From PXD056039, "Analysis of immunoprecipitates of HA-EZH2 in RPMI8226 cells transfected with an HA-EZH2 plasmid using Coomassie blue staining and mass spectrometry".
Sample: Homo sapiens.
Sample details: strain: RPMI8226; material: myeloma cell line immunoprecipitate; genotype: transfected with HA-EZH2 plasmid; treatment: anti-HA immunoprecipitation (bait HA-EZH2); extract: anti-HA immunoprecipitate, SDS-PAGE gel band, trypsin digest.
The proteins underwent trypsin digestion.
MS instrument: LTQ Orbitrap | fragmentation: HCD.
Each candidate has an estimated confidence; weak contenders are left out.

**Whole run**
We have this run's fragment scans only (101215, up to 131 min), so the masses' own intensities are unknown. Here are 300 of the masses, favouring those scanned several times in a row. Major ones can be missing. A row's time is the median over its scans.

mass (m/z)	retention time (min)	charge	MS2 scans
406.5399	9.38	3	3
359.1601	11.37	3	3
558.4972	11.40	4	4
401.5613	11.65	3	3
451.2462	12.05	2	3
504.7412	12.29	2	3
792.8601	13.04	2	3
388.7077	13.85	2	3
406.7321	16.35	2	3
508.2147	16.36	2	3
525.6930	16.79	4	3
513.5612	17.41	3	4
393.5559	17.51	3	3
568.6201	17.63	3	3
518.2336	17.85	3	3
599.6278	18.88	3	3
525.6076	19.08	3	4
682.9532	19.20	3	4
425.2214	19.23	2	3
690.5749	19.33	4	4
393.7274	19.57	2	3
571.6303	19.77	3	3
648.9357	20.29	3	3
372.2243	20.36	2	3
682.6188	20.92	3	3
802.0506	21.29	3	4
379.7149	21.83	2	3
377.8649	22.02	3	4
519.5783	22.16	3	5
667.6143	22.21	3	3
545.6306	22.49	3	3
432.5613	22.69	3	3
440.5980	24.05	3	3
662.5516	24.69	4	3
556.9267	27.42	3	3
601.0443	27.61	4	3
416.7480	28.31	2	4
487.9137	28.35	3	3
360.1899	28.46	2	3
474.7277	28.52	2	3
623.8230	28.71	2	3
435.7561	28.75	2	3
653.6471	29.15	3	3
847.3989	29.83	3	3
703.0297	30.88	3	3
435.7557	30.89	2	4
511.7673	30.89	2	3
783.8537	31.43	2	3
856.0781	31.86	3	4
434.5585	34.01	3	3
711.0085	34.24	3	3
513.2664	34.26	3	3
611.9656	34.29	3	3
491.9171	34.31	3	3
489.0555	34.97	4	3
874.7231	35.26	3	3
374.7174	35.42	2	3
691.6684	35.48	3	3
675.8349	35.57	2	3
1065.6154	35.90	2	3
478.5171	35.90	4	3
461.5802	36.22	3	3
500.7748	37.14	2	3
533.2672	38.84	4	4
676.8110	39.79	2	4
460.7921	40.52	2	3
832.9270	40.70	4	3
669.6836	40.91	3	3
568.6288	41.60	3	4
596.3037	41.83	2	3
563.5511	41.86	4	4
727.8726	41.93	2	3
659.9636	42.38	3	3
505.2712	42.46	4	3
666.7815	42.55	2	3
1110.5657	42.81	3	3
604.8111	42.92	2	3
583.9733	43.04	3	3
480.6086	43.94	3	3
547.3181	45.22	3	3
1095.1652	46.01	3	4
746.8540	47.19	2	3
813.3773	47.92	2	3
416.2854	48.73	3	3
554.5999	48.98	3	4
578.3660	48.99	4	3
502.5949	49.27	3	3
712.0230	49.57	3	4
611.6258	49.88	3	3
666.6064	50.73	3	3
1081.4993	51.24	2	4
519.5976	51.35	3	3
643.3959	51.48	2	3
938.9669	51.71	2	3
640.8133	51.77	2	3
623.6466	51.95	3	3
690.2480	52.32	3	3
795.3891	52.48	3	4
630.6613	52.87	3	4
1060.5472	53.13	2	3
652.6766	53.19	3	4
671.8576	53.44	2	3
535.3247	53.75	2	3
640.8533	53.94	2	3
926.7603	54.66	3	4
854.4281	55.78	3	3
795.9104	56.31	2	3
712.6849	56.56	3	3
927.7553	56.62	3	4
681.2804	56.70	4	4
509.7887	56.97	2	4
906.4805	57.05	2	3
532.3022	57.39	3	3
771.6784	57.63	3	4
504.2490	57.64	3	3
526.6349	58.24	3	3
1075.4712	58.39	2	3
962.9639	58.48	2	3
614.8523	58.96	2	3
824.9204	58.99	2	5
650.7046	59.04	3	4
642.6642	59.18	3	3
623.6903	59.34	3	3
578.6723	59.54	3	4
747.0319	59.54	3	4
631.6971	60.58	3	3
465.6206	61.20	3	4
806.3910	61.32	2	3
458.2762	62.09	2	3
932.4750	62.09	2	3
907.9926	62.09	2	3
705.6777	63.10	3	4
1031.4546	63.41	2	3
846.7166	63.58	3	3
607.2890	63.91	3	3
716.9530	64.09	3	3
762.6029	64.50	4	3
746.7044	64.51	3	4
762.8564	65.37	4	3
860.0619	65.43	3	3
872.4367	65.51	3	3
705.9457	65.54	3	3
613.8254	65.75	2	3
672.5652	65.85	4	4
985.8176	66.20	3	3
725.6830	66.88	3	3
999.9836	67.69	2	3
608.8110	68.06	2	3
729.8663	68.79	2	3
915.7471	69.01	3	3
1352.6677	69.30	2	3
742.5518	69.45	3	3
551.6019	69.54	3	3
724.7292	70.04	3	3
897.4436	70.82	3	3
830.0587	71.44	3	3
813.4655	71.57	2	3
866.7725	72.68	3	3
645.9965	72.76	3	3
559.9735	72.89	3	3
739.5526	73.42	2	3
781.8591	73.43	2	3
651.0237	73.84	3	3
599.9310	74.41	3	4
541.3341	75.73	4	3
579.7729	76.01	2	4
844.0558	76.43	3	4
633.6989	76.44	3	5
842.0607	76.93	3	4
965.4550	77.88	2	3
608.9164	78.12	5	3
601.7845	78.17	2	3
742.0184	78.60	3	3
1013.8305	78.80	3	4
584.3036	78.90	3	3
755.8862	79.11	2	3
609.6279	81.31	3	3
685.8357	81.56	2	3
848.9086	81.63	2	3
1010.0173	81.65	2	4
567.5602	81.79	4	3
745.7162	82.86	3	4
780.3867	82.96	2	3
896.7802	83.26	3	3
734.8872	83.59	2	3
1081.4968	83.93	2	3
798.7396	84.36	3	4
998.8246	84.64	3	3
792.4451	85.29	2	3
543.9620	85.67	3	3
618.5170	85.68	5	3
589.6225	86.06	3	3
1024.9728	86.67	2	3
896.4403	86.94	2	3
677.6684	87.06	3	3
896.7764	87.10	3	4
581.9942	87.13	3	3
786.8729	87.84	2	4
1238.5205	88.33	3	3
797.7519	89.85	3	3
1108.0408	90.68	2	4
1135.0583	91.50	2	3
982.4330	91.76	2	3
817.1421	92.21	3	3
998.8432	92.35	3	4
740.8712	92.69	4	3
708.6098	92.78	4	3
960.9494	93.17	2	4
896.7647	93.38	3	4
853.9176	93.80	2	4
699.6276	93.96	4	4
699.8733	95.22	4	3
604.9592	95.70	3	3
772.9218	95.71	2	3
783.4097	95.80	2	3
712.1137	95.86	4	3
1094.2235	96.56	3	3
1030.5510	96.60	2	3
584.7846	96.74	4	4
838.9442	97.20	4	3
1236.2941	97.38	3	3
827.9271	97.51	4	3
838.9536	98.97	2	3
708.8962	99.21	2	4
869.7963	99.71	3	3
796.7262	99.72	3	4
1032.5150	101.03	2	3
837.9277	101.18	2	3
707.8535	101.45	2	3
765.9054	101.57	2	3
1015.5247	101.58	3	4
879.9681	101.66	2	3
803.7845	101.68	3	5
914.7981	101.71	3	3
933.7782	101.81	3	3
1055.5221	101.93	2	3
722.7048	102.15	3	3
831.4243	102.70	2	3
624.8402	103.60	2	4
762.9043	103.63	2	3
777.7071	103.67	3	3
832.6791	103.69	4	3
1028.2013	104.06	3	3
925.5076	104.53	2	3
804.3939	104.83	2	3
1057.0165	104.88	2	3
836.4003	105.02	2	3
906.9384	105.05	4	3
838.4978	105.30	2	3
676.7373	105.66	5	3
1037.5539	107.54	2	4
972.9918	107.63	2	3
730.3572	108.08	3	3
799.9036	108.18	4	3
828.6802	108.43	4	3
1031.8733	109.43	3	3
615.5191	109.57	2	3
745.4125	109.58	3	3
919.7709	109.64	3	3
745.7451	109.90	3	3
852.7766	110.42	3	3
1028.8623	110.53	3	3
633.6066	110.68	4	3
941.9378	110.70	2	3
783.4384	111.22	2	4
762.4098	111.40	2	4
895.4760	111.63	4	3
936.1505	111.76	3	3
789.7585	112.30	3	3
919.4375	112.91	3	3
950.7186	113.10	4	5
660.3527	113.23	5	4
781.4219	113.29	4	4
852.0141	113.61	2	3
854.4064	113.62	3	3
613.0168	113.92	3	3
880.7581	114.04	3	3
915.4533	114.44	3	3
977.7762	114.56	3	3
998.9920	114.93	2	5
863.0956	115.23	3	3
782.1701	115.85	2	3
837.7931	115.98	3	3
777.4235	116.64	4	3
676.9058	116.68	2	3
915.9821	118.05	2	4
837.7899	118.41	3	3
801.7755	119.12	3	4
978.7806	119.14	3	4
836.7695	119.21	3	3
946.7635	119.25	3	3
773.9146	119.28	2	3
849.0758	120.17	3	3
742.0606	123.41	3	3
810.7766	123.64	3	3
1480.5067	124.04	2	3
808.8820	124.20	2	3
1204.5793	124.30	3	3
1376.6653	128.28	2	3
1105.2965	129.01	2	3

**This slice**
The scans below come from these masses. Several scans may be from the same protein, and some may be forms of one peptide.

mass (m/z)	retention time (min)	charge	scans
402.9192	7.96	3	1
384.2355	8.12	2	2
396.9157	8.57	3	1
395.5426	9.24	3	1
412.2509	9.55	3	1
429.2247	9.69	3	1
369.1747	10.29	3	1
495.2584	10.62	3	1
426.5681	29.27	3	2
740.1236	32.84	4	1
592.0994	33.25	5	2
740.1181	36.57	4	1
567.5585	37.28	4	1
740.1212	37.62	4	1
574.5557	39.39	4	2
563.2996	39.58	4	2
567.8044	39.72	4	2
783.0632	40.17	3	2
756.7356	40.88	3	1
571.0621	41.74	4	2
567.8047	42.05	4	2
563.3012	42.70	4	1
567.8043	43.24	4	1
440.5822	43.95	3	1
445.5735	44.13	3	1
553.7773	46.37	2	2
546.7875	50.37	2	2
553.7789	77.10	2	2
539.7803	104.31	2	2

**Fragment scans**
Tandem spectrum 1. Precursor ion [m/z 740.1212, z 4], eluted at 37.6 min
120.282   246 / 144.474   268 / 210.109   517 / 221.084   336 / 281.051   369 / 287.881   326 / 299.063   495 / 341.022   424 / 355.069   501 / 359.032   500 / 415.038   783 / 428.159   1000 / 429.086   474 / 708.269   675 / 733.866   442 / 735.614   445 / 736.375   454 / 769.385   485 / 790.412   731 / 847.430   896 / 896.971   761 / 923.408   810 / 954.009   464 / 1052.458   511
Explained peaks:
847.430 b16++
923.408 y8
896.971 b17++
790.412 b15++
708.269 y6
1052.458 y9
735.614 prec-H2O++++
733.866 b14++
Hits:
- GRLPN(deam)NSSRPSTPTINVLESKDTDSDR	40%
- GRLPNN(deam)SSRPSTPTINVLESKDTDSDR	40%
The doubt is over which residue is modified.

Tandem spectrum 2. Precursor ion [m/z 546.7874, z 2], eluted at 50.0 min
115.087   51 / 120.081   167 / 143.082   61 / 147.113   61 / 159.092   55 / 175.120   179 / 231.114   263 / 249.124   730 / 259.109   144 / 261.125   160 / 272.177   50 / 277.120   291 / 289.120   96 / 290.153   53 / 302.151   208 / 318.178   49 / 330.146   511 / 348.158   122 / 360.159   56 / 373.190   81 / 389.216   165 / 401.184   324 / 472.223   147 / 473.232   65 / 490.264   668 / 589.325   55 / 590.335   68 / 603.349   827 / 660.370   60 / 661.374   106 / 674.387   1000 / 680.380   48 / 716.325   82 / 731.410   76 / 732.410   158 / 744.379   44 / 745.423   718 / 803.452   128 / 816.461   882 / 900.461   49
Explained peaks:
674.387 y6
816.461 y8
603.349 y5
249.124 a2
745.423 y7
490.264 y4
330.146 b3-H2O
401.184 b4-H2O
277.120 b2
175.120 y1
120.081 immonium F
389.216 y3
472.223 b5-H2O
259.109 b2-H2O
348.158 b3
143.082 int(AA)
290.153 int(FAA)
115.087 int(AA-CO)
318.178 y2
Hits:
- EFAAALTAE(me)R	90%

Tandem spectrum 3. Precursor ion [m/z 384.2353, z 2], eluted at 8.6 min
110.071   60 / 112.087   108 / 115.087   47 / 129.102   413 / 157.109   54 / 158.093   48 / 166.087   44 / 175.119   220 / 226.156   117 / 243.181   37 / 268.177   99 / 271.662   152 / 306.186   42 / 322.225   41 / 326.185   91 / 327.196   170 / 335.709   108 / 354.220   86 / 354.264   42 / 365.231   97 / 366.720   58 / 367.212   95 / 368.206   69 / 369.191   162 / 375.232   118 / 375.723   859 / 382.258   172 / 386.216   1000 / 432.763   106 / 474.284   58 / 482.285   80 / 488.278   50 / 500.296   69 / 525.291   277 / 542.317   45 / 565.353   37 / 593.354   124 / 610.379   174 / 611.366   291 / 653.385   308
Explained peaks:
386.216 y4
375.723 prec-NH3++
653.385 y6-NH3
525.291 y5-NH3
175.119 y1
382.258 b3
327.196 y6-NH3++
369.191 y4-NH3
271.662 y5++
593.354 b6
375.232 prec-H2O++
226.156 b2
112.087 immonium R-NH3
335.709 y6++
365.231 b3-NH3
368.206 y4-H2O
157.109 y1-H2O
158.093 y1-NH3
542.317 y5
354.264 a3
Hits:
- PKRPGGR	90%

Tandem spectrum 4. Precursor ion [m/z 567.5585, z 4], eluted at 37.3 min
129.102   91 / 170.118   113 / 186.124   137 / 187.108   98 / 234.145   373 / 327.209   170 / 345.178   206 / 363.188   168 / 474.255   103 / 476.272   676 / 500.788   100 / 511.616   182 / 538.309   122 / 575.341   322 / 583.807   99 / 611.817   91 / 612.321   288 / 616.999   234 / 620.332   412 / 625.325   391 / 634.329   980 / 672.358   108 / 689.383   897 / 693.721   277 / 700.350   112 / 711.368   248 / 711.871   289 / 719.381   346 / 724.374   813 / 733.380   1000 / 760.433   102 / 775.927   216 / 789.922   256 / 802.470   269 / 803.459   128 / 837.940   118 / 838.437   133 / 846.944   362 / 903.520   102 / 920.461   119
Explained peaks:
733.380 b14++
634.329 b12++
689.383 y6
724.374 b14-H2O++
476.272 y4
625.325 b12-H2O++
234.145 y2
846.944 b16++
575.341 y5
802.470 y7
789.922 b15++
345.178 y3-H2O
363.188 y3
838.437 b16-NH3++
538.309 b5
837.940 b16-H2O++
672.358 y6-NH3
903.520 y8
500.788 y9++
583.807 b11++
129.102 y1-H2O
Hits:
- GRLPNNSSRPSTPTINVLESK	99%

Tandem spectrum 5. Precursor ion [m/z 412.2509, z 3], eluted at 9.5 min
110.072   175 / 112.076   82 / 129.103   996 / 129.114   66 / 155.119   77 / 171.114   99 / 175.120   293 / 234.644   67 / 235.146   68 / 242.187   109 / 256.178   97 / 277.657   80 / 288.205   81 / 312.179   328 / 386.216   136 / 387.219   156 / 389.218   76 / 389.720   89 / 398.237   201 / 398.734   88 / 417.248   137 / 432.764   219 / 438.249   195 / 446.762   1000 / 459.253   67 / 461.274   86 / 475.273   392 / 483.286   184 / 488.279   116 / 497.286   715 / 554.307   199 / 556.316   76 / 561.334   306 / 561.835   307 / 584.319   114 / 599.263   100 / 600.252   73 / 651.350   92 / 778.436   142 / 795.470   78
Explained peaks:
446.762 y8++
497.286 y9++
561.835 y10++ iso1
561.334 y10++
175.120 y1
398.237 y7++
438.249 y8-NH3++
778.436 y7-NH3
386.216 y4
488.279 y9-H2O++
242.187 b2
389.720 y7-NH3++
795.470 y7
129.114 immonium R
Hits:
- IKTPPK(fo)RPGGR	90%

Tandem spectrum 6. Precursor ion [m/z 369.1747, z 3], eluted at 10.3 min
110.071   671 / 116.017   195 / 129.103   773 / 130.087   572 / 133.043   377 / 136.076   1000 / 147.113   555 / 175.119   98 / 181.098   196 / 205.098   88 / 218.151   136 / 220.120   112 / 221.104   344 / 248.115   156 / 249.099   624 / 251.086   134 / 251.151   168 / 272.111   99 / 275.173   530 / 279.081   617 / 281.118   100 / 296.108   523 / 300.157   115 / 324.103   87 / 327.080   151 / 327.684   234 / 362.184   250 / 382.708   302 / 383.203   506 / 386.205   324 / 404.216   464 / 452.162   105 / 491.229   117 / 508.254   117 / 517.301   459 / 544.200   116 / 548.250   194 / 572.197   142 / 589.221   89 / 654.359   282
Explained peaks:
136.076 immonium Y
129.103 y1-H2O
110.071 immonium H
130.087 y1-NH3
147.113 y1
275.173 y3
296.108 a2
383.203 y7-NH3++
404.216 y4
517.301 y5
133.043 a1
386.205 y4-H2O
382.708 y7-H2O++
654.359 y6
327.684 y6++
251.151 int(HL)
572.197 b4-NH3
218.151 y2
508.254 int(QHLE)
300.157 int(LEG)
452.162 b3
589.221 b4
324.103 b2
Hits:
- C(cam)YQHLEGAK	99%

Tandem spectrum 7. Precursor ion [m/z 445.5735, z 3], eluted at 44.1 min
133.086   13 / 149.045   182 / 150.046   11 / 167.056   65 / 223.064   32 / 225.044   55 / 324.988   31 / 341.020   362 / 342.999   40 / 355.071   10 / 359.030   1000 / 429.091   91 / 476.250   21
Explained peaks:
476.250 y4
Hits:
- GAKEFAAALTAER	40%

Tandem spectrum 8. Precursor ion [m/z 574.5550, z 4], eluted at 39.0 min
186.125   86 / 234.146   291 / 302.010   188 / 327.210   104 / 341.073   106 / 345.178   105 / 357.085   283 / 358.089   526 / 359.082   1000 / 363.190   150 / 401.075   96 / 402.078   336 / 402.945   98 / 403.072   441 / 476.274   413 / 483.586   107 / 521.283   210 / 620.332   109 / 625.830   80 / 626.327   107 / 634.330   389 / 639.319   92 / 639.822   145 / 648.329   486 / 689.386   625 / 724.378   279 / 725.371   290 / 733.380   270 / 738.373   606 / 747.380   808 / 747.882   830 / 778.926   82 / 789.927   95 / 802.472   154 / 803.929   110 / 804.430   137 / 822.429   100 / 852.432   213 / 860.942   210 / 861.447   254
Explained peaks:
747.882 b14++ iso1
747.380 b14++
689.386 y6
738.373 b14-H2O++
648.329 b12++
476.274 y4
234.146 y2
861.447 b16++ iso1
852.432 b16-NH3++
521.283 b5-NH3
860.942 b16++
802.472 y7
363.190 y3
639.822 b12-NH3++
804.430 b15++ iso1
803.929 b15++
345.178 y3-H2O
822.429 y15++
639.319 b12-H2O++
778.926 y14++
Hits:
- GRLPNNSS(fo)RPSTPTINVLESK	25%
- GRLPNNSSRPS(fo)TPTINVLESK	25%
- GRLPNNS(fo)SRPSTPTINVLESK	15%
- GRLPNNSSRPST(fo)PTINVLESK	10%
The doubt is over which residue is modified.

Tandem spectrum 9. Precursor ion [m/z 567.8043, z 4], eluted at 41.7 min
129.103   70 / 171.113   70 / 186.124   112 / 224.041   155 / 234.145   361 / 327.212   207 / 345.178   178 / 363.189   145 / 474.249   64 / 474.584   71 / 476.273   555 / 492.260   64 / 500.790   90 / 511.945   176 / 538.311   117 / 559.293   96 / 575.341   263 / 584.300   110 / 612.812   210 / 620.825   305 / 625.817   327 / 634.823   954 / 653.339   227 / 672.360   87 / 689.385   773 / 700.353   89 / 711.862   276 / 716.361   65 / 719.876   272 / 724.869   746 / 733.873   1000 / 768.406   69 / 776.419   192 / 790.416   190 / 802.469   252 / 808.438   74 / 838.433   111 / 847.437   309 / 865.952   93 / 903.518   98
Compared with scan 4, the neutral mass is about 0.98 Da heavier. Recurring here: that scan's y2, y3, y4, y5, y6, y7, y8 and y9++. Moved by the same mass, divided by the ion's charge: that scan's b11++ to 584.300, b12++ to 634.823, b14++ to 733.873, b15++ to 790.416, b16++ to 847.437.
Explained peaks:
733.873 b14++
634.823 b12++
689.385 y6
724.869 b14-H2O++
476.273 y4
234.145 y2
625.817 b12-H2O++
847.437 b16++
575.341 y5
802.469 y7
653.339 b6
327.212 b3
790.416 b15++
345.178 y3-H2O
363.189 y3
538.311 b5
838.433 b16-H2O++
584.300 b11++
903.518 y8
865.952 y16++
500.790 y9++
672.360 y6-NH3
808.438 y15++
129.103 y1-H2O
492.260 b9++
Hits:
- GRLPNN(deam)SSRPSTPTINVLESK	95%

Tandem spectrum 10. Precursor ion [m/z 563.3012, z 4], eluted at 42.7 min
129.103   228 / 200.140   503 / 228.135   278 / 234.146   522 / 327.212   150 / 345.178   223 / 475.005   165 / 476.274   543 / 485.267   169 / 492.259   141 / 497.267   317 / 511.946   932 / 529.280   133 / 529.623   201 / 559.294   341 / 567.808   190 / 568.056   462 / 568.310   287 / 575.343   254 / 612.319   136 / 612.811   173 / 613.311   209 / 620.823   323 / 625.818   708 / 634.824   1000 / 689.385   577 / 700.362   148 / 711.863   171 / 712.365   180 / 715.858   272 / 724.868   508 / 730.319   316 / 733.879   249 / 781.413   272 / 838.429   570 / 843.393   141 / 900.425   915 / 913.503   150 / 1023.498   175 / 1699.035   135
Explained peaks:
625.818 b12++
689.385 y6
838.429 b16++
476.274 y4
234.146 y2
724.868 b14++
559.294 b16+++
781.413 b15++
715.858 b14-H2O++
575.343 y5
129.103 y1-H2O
345.178 y3-H2O
327.212 b3
Hits:
- GRLPN(-nh3)NSSRPSTPTINVLESK	20%
- GRLPNN(-nh3)SSRPSTPTINVLESK	20%
The doubt is over which residue is modified.

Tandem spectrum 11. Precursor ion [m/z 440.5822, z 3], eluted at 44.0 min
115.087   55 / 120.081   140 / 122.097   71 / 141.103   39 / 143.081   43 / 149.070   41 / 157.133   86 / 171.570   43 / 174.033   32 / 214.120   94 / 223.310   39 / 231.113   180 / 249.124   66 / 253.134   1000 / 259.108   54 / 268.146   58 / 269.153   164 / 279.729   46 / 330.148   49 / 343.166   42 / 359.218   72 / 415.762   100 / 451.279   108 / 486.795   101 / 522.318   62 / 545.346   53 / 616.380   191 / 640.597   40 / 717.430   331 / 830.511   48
Against scan 2, the neutral mass is about 227.16 Da heavier. Shifted by that mass: scan 2's y2 to 545.346 (y4 here), y3 to 616.380 (y5 here), y4 to 717.430 (y6 here), y5 to 830.511 (y7 here).
Explained peaks:
717.430 y6
616.380 y5
120.081 immonium F
451.279 y8++
486.795 y9++
415.762 y7++
214.120 int(AAA)
359.218 y6++
249.124 a2
522.318 y10++
259.108 b2-H2O
545.346 y4
330.148 b3-H2O
830.511 y7
Hits:
- EFAAALTAERIK	99%

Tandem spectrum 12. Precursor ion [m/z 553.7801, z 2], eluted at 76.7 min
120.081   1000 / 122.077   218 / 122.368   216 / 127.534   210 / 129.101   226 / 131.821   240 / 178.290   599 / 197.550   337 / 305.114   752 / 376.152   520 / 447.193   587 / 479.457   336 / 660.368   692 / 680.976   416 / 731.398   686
Explained peaks: none made
Hits: no reliable match

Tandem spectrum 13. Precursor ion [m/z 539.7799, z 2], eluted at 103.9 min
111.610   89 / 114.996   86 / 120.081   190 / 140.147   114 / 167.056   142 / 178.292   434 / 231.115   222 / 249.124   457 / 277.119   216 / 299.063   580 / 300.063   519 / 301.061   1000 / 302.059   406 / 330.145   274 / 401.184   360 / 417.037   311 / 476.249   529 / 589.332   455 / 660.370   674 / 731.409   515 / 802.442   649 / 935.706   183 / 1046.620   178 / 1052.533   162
Relative to scan 2, the neutral mass is about 14.02 Da lighter. The peaks in common include that scan's b2. Moved by the same mass: scan 2's y4 to 476.249, y5 to 589.332, y6 to 660.370, y7 to 731.409, y8 to 802.442.
Explained peaks:
660.370 y6
802.442 y8
476.249 y4
731.409 y7
249.124 a2
589.332 y5
401.184 b4-H2O
330.145 b3-H2O
277.119 b2
120.081 immonium F
Hits:
- EFAAALTAER	99%

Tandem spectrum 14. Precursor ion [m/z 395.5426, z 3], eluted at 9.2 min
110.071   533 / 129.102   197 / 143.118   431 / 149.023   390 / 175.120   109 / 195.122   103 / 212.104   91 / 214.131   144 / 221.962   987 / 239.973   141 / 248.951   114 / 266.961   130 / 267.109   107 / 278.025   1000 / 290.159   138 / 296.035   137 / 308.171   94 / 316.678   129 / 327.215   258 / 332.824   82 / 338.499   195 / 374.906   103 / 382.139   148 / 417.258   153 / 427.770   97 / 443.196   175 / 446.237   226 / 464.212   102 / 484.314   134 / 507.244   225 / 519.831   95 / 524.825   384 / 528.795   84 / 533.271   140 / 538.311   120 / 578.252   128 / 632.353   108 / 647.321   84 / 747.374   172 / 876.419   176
Explained peaks:
327.215 b3
446.237 y4
214.131 b2
533.271 y5
538.311 b5
Hits:
- GRLPNNSSRPS	90%

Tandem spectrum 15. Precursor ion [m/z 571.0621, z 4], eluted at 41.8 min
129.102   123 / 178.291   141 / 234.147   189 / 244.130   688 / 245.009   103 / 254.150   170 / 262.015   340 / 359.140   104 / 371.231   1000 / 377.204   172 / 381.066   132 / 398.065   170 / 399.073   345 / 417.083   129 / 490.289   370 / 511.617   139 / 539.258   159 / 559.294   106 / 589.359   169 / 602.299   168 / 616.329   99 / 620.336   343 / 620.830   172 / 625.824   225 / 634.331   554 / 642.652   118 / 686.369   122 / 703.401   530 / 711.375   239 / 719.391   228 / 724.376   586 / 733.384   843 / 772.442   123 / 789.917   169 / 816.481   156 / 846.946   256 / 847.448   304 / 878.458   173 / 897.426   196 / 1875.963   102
Explained peaks:
733.384 b14++
724.376 b14-H2O++
634.331 b12++
703.401 y6
490.289 y4
847.448 b16++ iso1
846.946 b16++
625.824 b12-NH3++
234.147 y2
377.204 y3
589.359 y5
789.917 b15++
816.481 y7
129.102 y1-H2O
686.369 y6-NH3
Hits:
- GRLPNNSSRPSTPTINVLE(me)SK	40%

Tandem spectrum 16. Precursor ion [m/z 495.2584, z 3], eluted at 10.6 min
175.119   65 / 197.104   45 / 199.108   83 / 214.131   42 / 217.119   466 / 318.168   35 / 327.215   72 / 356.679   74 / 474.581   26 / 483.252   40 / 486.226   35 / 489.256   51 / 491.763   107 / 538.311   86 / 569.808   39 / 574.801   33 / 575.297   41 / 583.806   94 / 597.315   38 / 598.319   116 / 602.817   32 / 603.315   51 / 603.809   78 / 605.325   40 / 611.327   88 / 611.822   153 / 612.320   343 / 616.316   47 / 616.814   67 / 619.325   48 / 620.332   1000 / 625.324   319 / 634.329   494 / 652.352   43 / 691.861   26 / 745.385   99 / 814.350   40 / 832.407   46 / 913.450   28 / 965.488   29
Compared with scan 14, the neutral mass is about 299.15 Da heavier. Recurring here: scan 14's b2, b3 and b5. Moved by the same mass: that scan's y4 to 745.385 (y7 here).
Explained peaks:
634.329 b12++
217.119 y2
625.324 b12-H2O++
491.763 b9++
745.385 y7
583.806 b11++
538.311 b5
199.108 y2-H2O
327.215 b3
489.256 prec-H2O+++
197.104 b2-NH3
652.352 b6
214.131 b2
575.297 b11-NH3++
483.252 b9-NH3++
318.168 y3
574.801 b11-H2O++
965.488 b9-NH3
Hits:
- GRLPNNSSRPSTPT	99%

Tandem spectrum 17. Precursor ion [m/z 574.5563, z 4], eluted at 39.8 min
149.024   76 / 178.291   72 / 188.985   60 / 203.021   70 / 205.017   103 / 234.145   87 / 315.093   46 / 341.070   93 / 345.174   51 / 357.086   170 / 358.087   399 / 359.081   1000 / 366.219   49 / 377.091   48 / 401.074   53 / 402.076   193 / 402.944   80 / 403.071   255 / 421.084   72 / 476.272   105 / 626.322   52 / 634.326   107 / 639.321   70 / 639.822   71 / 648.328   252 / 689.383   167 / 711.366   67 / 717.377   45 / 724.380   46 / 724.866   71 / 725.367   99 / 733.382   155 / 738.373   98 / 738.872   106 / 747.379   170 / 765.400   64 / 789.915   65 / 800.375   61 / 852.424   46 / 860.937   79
Explained peaks:
648.328 b12++
747.379 b14++
689.383 y6
738.872 b14-H2O++ iso1
476.272 y4
738.373 b14-H2O++
234.145 y2
860.937 b16++
639.822 b12-H2O++ iso1
639.321 b12-H2O++
345.174 y3-H2O
852.424 b16-NH3++
Hits:
- GRLPNNS(fo)SRPSTPTINVLESK	5%
- GRLPNNSS(fo)RPSTPTINVLESK	5%
- GRLPNNSSRPS(fo)TPTINVLESK	5%
- (fo)-GRLPNNSSRPSTPTINVLESK	5%
The doubt is over which residue is modified.

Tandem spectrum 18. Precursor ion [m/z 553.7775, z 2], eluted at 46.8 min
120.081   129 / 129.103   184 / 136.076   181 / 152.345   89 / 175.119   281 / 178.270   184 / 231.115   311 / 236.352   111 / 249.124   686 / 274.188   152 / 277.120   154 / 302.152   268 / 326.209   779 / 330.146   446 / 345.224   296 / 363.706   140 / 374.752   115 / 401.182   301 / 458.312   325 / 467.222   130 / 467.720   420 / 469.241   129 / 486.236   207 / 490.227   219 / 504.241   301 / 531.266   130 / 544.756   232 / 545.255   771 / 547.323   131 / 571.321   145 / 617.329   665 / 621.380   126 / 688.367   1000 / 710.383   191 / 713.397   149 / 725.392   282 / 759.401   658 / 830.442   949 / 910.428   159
Compared with scan 13, the neutral mass is about 28.00 Da heavier. Recurring here: that scan's b2. Shifted by that mass: scan 13's y4 to 504.241, y5 to 617.329, y6 to 688.367, y7 to 759.401, y8 to 830.442.
Explained peaks:
688.367 y6
830.442 y8
249.124 a2
617.329 y5
759.401 y7
330.146 b3-H2O
401.182 b4-H2O
504.241 y4
175.119 y1
490.227 b5
486.236 y4-H2O
277.120 b2
120.081 immonium F
Hits:
- EFAAALT(fo)AER	85%

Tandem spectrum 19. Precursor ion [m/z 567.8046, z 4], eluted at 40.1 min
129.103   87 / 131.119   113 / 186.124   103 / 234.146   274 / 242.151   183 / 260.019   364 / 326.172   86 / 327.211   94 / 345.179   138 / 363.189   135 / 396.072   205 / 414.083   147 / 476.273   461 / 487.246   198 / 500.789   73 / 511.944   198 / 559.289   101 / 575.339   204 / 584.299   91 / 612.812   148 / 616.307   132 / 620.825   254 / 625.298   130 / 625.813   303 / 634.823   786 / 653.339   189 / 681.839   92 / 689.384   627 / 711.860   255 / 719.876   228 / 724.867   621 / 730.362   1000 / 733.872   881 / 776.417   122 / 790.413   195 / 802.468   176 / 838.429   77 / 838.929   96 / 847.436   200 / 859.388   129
The same precursor as scan 9, but 2 min earlier. Recurring here: that scan's b16++, y2, y3, y4, y5, y6, y7 and y9++.
Explained peaks:
733.872 b14++
634.823 b12++
689.384 y6
724.867 b14-H2O++
476.273 y4
625.813 b12-H2O++
234.146 y2
575.339 y5
847.436 b16++
790.413 b15++
653.339 b6
802.468 y7
345.179 y3-H2O
363.189 y3
838.929 b16-NH3++
327.211 b3
584.299 b11++
129.103 y1-H2O
838.429 b16-H2O++
500.789 y9++
Hits:
- GRLPNN(deam)SSRPSTPTINVLESK	55%
- GRLPN(deam)NSSRPSTPTINVLESK	40%
The doubt is over which residue is modified.

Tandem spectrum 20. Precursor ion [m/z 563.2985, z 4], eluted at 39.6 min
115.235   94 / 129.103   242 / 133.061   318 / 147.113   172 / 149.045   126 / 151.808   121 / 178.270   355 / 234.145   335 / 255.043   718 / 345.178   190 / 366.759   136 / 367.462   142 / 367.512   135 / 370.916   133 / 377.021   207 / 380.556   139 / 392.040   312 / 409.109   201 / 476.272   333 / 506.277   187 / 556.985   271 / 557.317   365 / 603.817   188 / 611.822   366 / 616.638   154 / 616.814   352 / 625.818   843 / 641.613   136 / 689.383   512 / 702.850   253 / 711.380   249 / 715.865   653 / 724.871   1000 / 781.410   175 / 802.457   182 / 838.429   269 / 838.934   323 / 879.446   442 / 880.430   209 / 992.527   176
Explained peaks:
724.871 b14++
625.818 b12++
715.865 b14-H2O++
689.383 y6
879.446 b17-NH3++
616.814 b12-H2O++
234.145 y2
476.272 y4
838.934 b16++ iso1
838.429 b16++
129.103 y1-H2O
345.178 y3-H2O
802.457 y7
781.410 b15++
147.113 y1
Hits:
- GRLPN(-nh3)NSSRPSTPTINVLESK	20%
- GRLPNN(-nh3)SSRPSTPTINVLESK	20%
The doubt is over which residue is modified.

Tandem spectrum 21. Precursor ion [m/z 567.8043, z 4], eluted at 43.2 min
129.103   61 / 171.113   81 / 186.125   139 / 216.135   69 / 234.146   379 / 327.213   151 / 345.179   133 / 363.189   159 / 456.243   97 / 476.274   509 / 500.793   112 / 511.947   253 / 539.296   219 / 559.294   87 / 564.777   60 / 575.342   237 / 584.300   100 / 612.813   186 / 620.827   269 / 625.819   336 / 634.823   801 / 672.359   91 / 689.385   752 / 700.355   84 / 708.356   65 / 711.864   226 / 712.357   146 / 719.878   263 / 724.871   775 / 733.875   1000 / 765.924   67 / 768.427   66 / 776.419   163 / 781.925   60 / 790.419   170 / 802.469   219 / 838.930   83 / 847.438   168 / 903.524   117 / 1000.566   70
Same precursor as scan 9, but 2 min later. A modification may sit on another residue here, which would move the fragments between the two sites. Shared peaks include scan 9's y2, y3, y4, y5, y6, y7, y8 and y9++.
Explained peaks:
733.875 b14++
634.823 b12++
724.871 b14-H2O++
689.385 y6
476.274 y4
234.146 y2
625.819 b12-H2O++
575.342 y5
802.469 y7
539.296 b5
790.419 b15++
847.438 b16++
363.189 y3
327.213 b3
345.179 y3-H2O
903.524 y8
500.793 y9++
584.300 b11++
672.359 y6-NH3
838.930 b16-NH3++
1000.566 y9
216.135 y2-H2O
129.103 y1-H2O
Hits:
- GRLPN(deam)NSSRPSTPTINVLESK	90%
- GRLPNN(deam)SSRPSTPTINVLESK	5%
The doubt is over which residue is modified.

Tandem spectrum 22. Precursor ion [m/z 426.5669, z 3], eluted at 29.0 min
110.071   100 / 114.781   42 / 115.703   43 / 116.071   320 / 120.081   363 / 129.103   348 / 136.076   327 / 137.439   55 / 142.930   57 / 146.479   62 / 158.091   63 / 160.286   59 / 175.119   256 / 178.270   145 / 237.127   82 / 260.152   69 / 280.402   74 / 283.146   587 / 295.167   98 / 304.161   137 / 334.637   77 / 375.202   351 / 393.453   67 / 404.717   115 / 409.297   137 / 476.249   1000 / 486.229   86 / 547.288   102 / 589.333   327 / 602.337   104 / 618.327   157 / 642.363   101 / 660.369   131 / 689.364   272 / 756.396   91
Against scan 13, this peptide measures about 199.13 Da heavier. The peaks in common include scan 13's y5 and y6. Moved by the same mass: that scan's b2 to 476.249 (b4 here).
Explained peaks:
476.249 b4
120.081 immonium F
375.202 y3
589.333 y5
689.364 b7
175.119 y1
618.327 b6
304.161 y2
660.369 y6
547.288 b5
642.363 y6-H2O
295.167 y5++
158.091 y1-NH3
Hits:
- AKEFAAALTAER	98%

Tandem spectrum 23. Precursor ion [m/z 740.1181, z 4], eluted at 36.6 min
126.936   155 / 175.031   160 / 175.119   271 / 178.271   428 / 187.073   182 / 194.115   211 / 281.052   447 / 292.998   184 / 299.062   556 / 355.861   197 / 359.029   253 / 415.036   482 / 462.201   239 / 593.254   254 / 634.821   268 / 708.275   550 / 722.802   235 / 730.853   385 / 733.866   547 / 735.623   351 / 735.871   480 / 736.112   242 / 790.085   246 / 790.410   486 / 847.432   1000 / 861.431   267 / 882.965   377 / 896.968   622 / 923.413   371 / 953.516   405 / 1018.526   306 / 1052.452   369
Explained peaks:
847.432 b16++
896.968 b17++
708.275 y6
733.866 b14++
790.410 b15++
735.871 prec-NH3++++
953.516 b18++
923.413 y8
1052.452 y9
735.623 prec-H2O++++
175.119 y1
634.821 b12++
593.254 y5
462.201 y8++
Hits:
- GRLPN(deam)NSSRPSTPTINVLESKDTDSDR	45%
- GRLPNN(deam)SSRPSTPTINVLESKDTDSDR	40%
The doubt is over which residue is modified.

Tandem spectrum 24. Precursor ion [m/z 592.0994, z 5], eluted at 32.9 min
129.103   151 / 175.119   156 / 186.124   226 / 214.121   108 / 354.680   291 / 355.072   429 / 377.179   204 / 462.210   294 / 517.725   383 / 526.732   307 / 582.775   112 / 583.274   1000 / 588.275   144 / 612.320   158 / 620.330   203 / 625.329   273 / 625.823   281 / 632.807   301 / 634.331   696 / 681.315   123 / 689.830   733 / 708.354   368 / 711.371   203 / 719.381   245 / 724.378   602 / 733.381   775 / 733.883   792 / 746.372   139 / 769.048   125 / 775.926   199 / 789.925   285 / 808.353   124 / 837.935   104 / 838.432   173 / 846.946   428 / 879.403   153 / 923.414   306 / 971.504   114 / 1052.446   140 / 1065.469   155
Against scan 4, the neutral mass is about 689.26 Da heavier. Shared peaks include that scan's b12++, b14++, b15++ and b16++. Shifted by that mass: scan 4's y2 to 923.414 (y8 here), y3 to 1052.446 (y9 here).
Explained peaks:
583.274 y10++
733.883 b14++ iso1
733.381 b14++
689.830 y12++
634.331 b12++
724.378 b14-H2O++
846.946 b16++
517.725 y9-H2O++
526.732 y9++
923.414 y8
632.807 y11++
462.210 y8++
789.925 b15++
625.823 b12-NH3++
625.329 b12-H2O++
186.124 int(NV-CO)
377.179 y3
838.432 b16-NH3++
175.119 y1
1052.446 y9
746.372 y13++
769.048 y21+++
681.315 y12-NH3++
214.121 int(NV)
837.935 b16-H2O++
Hits:
- GRLPNNSSRPSTPTINVLESKDTDSDR	90%

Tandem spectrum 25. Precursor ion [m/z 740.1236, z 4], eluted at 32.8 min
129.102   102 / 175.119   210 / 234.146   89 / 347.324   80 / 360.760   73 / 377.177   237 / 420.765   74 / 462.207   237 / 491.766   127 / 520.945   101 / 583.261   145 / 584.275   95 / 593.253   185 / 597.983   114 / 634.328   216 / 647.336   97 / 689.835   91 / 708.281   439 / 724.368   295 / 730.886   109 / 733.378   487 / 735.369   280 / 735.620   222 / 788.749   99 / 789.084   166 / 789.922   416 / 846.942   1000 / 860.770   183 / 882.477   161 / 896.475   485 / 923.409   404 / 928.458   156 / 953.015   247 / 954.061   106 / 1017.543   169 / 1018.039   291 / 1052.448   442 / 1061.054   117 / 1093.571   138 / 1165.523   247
Explained peaks:
846.942 b16++
733.378 b14++
896.475 b17++
1052.448 y9
708.281 y6
789.922 b15++
923.409 y8
724.368 b14-H2O++
1018.039 b19++ iso1
735.369 prec-H2O++++
953.015 b18++
1165.523 y10
377.177 y3
462.207 y8++
735.620 prec-NH3++++
634.328 b12++
175.119 y1
593.253 y5
860.770 b24+++
1017.543 b19++
789.084 b22+++ iso1
583.261 y10++
491.766 b9++
1061.054 b20++
597.983 b17+++
788.749 b22+++
689.835 y12++
Hits:
- GRLPNNSSRPSTPTINVLESKDTDSDR via the M+1 peak	99%

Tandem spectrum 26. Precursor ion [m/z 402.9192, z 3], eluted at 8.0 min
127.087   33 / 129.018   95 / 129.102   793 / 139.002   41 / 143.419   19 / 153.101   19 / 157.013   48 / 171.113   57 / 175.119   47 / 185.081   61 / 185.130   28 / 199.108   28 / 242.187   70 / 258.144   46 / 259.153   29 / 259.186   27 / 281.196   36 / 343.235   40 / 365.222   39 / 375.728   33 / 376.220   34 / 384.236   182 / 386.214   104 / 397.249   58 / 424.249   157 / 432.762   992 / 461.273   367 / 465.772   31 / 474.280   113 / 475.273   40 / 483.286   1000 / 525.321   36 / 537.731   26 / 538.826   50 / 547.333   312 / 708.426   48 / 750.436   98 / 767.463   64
Relative to scan 5, this peptide measures about 28.00 Da lighter. Recurring here: that scan's b2, y1 and y4. Moved by the same mass, divided by the ion's charge: scan 5's y7 to 767.463, y7++ to 384.236, y8++ to 432.762, y9++ to 483.286, y10++ to 547.333.
Explained peaks:
483.286 y9++
432.762 y8++
547.333 y10++
384.236 y7++
424.249 y8-NH3++
474.280 y9-H2O++
386.214 y4
750.436 y7-NH3
242.187 b2
767.463 y7
171.113 int(TP-CO)
538.826 y10-NH3++
175.119 y1
343.235 b3
365.222 y10+++
199.108 int(TP)
Hits:
- IKTPPKRPGGR	99%

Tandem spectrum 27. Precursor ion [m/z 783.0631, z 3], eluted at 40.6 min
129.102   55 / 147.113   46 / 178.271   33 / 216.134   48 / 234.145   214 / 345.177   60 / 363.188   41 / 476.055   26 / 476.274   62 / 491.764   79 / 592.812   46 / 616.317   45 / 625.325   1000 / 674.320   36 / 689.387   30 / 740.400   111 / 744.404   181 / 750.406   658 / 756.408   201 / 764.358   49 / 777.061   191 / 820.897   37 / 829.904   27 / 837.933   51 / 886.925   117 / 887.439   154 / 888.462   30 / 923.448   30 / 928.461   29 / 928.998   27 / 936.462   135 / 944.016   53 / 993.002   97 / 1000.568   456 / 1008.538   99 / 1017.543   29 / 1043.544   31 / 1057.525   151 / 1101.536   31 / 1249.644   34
Relative to scan 4, this peptide measures about 79.96 Da heavier. Shared peaks include scan 4's y2, y3, y4 and y6. Shifted by that mass, divided by the ion's charge: scan 4's b12++ to 674.320, b15++ to 829.904, b16++ to 886.925.
Explained peaks:
625.325 b12-H3PO4++
750.406 prec-H3PO4+++
1000.568 y9
234.145 y2
777.061 prec-H2O+++
1057.525 b19++
936.462 b17++
886.925 b16++
1008.538 b19-H3PO4++
993.002 b18++
491.764 b9++
476.274 y4
345.177 y3-H2O
129.102 y1-H2O
944.016 b18-H3PO4++
837.933 b16-H3PO4++
764.358 b14-H2O++
216.134 y2-H2O
147.113 y1
363.188 y3
820.897 b15-H2O++
674.320 b12++
1249.644 b12-H3PO4
689.387 y6
829.904 b15++
Hits:
- GRLPNNSSRPST(ph)PTINVLESK	65%
- GRLPNNSSRPS(ph)TPTINVLESK	20%
The doubt is over which residue is modified.

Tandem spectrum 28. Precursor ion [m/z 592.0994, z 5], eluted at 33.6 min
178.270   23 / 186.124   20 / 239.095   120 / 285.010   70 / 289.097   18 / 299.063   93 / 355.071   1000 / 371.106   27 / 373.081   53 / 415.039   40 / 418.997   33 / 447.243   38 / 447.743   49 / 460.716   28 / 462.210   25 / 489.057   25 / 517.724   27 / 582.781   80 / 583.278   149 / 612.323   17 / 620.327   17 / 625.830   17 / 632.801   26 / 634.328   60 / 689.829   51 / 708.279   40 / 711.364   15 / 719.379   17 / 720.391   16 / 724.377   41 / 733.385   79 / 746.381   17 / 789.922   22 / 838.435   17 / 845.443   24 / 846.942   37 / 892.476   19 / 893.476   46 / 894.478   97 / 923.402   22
Same precursor as scan 24. Recurring here: that scan's b15++, b16++, y8, y8++, y10++, y11++, y12++ and y13++.
Explained peaks:
583.278 y10++
733.385 b14++
634.328 b12++
689.829 y12++
724.377 b14-H2O++
708.279 y6
846.942 b16++
517.724 y9-H2O++
632.801 y11++
462.210 y8++
789.922 b15++
923.402 y8
838.435 b16-NH3++
746.381 y13++
Hits:
- GRLPNNSSRPSTPTINVLESKDTDSDR	90%

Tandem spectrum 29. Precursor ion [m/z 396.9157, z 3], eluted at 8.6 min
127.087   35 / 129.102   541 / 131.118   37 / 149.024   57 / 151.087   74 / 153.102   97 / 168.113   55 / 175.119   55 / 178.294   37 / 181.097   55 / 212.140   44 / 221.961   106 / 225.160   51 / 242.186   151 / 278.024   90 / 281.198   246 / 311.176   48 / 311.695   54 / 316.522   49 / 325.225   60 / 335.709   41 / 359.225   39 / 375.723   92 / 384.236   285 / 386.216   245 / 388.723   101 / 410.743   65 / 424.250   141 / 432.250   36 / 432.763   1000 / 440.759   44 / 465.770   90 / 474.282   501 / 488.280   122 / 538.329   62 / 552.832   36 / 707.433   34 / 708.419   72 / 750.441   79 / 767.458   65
Relative to scan 26, this peptide measures about 18.01 Da lighter. Recurring here: scan 26's b2, y1, y4, y7, y7++ and y8++. Moved by the same mass, divided by the ion's charge: scan 26's b3 to 325.225, y9++ to 474.282, y10++ to 538.329, y10+++ to 359.225.
Explained peaks:
432.763 y8++
474.282 y9++
384.236 y7++
386.216 y4
242.186 b2
424.250 y8-NH3++
153.102 int(T(-h2o)P-CO)
375.723 y7-NH3++
465.770 y9-NH3++
750.441 y7-NH3
767.458 y7
538.329 y10++
325.225 b3
175.119 y1
181.097 int(T(-h2o)P)
225.160 b2-NH3
316.522 y9+++
212.140 int(KT(-h2o))
335.709 y6++
359.225 y10+++
Hits:
- IKT(-h2o)PPKRPGGR	90%

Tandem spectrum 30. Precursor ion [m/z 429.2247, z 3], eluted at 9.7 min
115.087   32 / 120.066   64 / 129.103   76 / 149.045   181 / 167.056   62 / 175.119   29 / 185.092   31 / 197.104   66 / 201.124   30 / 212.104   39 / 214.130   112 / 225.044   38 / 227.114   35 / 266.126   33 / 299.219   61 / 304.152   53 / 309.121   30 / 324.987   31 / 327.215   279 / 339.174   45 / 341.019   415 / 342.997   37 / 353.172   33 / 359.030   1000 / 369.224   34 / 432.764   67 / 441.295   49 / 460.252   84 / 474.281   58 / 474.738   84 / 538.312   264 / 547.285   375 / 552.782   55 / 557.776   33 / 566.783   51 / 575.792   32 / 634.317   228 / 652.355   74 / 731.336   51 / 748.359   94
Relative to scan 14, the neutral mass is about 101.05 Da heavier. Shared peaks include that scan's b2, b3 and b5. Moved by the same mass: scan 14's y4 to 547.285 (y5 here), y5 to 634.317 (y6 here).
Explained peaks:
547.285 y5
327.215 b3
538.312 b5
634.317 y6
214.130 b2
748.359 y7
460.252 y4
652.355 b6
197.104 b2-NH3
120.066 y1
299.219 a3
304.152 y3
731.336 y7-NH3
212.104 int(PN)
185.092 int(PS)
Hits:
- GRLPNNSSRPST	99%

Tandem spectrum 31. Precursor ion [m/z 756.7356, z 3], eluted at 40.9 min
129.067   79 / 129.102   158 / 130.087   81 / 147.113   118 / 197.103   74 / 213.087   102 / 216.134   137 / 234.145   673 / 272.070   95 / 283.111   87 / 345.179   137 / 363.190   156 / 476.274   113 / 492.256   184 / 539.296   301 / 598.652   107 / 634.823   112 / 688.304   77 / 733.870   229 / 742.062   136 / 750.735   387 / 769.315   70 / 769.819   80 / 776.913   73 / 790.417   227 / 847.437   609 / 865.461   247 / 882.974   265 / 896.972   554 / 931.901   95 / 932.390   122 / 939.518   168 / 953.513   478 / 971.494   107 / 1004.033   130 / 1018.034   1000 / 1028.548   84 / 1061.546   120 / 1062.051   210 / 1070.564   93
Same neutral mass as scan 9, in a different charge state. A modification may sit on another residue here, which would move the fragments between the two sites. The peaks in common include scan 9's b9++, b12++, b14++, b15++, b16++, y2, y3 and y4.
Explained peaks:
1018.034 b19++
234.145 y2
847.437 b16++
896.972 b17++
953.513 b18++
750.735 prec-H2O+++
539.296 b5
865.461 y16++
733.870 b14++
790.417 b15++
1062.051 b20++ iso1
492.256 b9++
129.102 y1-H2O
363.190 y3
216.134 y2-H2O
345.179 y3-H2O
1061.546 b20++
147.113 y1
476.274 y4
634.823 b12++
971.494 y18++
213.087 int(PN(deam))
130.087 y1-NH3
197.103 b2-NH3
Hits:
- GRLPN(deam)NSSRPSTPTINVLESK	98%

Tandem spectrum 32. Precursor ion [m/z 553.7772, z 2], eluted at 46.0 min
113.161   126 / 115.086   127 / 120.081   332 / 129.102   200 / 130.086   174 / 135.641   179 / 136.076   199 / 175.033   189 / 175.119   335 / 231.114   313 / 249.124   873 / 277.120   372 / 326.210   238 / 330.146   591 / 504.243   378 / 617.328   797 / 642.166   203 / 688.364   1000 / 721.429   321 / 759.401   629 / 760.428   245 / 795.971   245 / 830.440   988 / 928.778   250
Same precursor as scan 18. Shared peaks include scan 18's b2, y1, y4, y5, y6, y7 and y8.
Explained peaks:
688.364 y6
830.440 y8
249.124 a2
617.328 y5
759.401 y7
330.146 b3-H2O
504.243 y4
277.120 b2
175.119 y1
120.081 immonium F
Hits:
- EFAAALT(fo)AER	85%

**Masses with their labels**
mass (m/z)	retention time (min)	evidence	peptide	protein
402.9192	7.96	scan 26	IKTPPKRPGGR	EZH2
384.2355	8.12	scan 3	PKRPGGR	EZH2
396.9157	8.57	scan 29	IKT(-h2o)PPKRPGGR	EZH2
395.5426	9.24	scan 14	GRLPNNSSRPS	EZH2
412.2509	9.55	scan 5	IKTPPK(fo)RPGGR	EZH2
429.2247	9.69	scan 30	GRLPNNSSRPST	EZH2
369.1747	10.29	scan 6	C(cam)YQHLEGAK	EZH2
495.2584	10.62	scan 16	GRLPNNSSRPSTPT	EZH2
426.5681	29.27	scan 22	AKEFAAALTAER	EZH2
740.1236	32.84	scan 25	GRLPNNSSRPSTPTINVLESKDTDSDR via the M+1 peak	EZH2
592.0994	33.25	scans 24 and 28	GRLPNNSSRPSTPTINVLESKDTDSDR	EZH2
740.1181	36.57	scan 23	GRLPN(deam)NSSRPSTPTINVLESKDTDSDR (only a guess)	EZH2, if the peptide is right
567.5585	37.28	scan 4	GRLPNNSSRPSTPTINVLESK	EZH2
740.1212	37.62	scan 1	GRLPN(deam)NSSRPSTPTINVLESKDTDSDR (only a guess)	EZH2, if the peptide is right
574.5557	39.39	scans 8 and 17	GRLPNNSS(fo)RPSTPTINVLESK (only a guess)	EZH2, if the peptide is right
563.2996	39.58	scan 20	GRLPN(-nh3)NSSRPSTPTINVLESK (only a guess)	EZH2, if the peptide is right
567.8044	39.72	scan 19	GRLPNN(deam)SSRPSTPTINVLESK (site uncertain)	EZH2
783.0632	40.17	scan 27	GRLPNNSSRPST(ph)PTINVLESK (site uncertain)	EZH2
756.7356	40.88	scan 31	GRLPN(deam)NSSRPSTPTINVLESK	EZH2
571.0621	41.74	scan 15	GRLPNNSSRPSTPTINVLE(me)SK (only a guess)	EZH2, if the peptide is right
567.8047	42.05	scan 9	GRLPNN(deam)SSRPSTPTINVLESK	EZH2
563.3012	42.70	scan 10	GRLPN(-nh3)NSSRPSTPTINVLESK (only a guess)	EZH2, if the peptide is right
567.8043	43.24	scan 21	GRLPN(deam)NSSRPSTPTINVLESK (site uncertain)	EZH2
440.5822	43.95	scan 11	EFAAALTAERIK	EZH2
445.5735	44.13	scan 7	GAKEFAAALTAER (only a guess)	EZH2, if the peptide is right
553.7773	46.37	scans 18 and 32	EFAAALT(fo)AER	EZH2
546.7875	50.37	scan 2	EFAAALTAE(me)R	EZH2
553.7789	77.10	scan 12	not assigned	-
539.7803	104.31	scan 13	EFAAALTAER	EZH2

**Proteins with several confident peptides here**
- Scans 2, 3, 4, 5, 6, 9, 11, 13, 14, 16, 18, 19, 21, 22, 24, 25, 26, 27, 28, 29, 30, 31 and 32: 11 peptides of Histone-lysine N-methyltransferase EZH2 (EZH2, Q15910). These scans cover residues 324-353 and 356-382 of its 746 residues. Scans 1, 7, 8, 10, 15, 17, 20 and 23 may belong here too.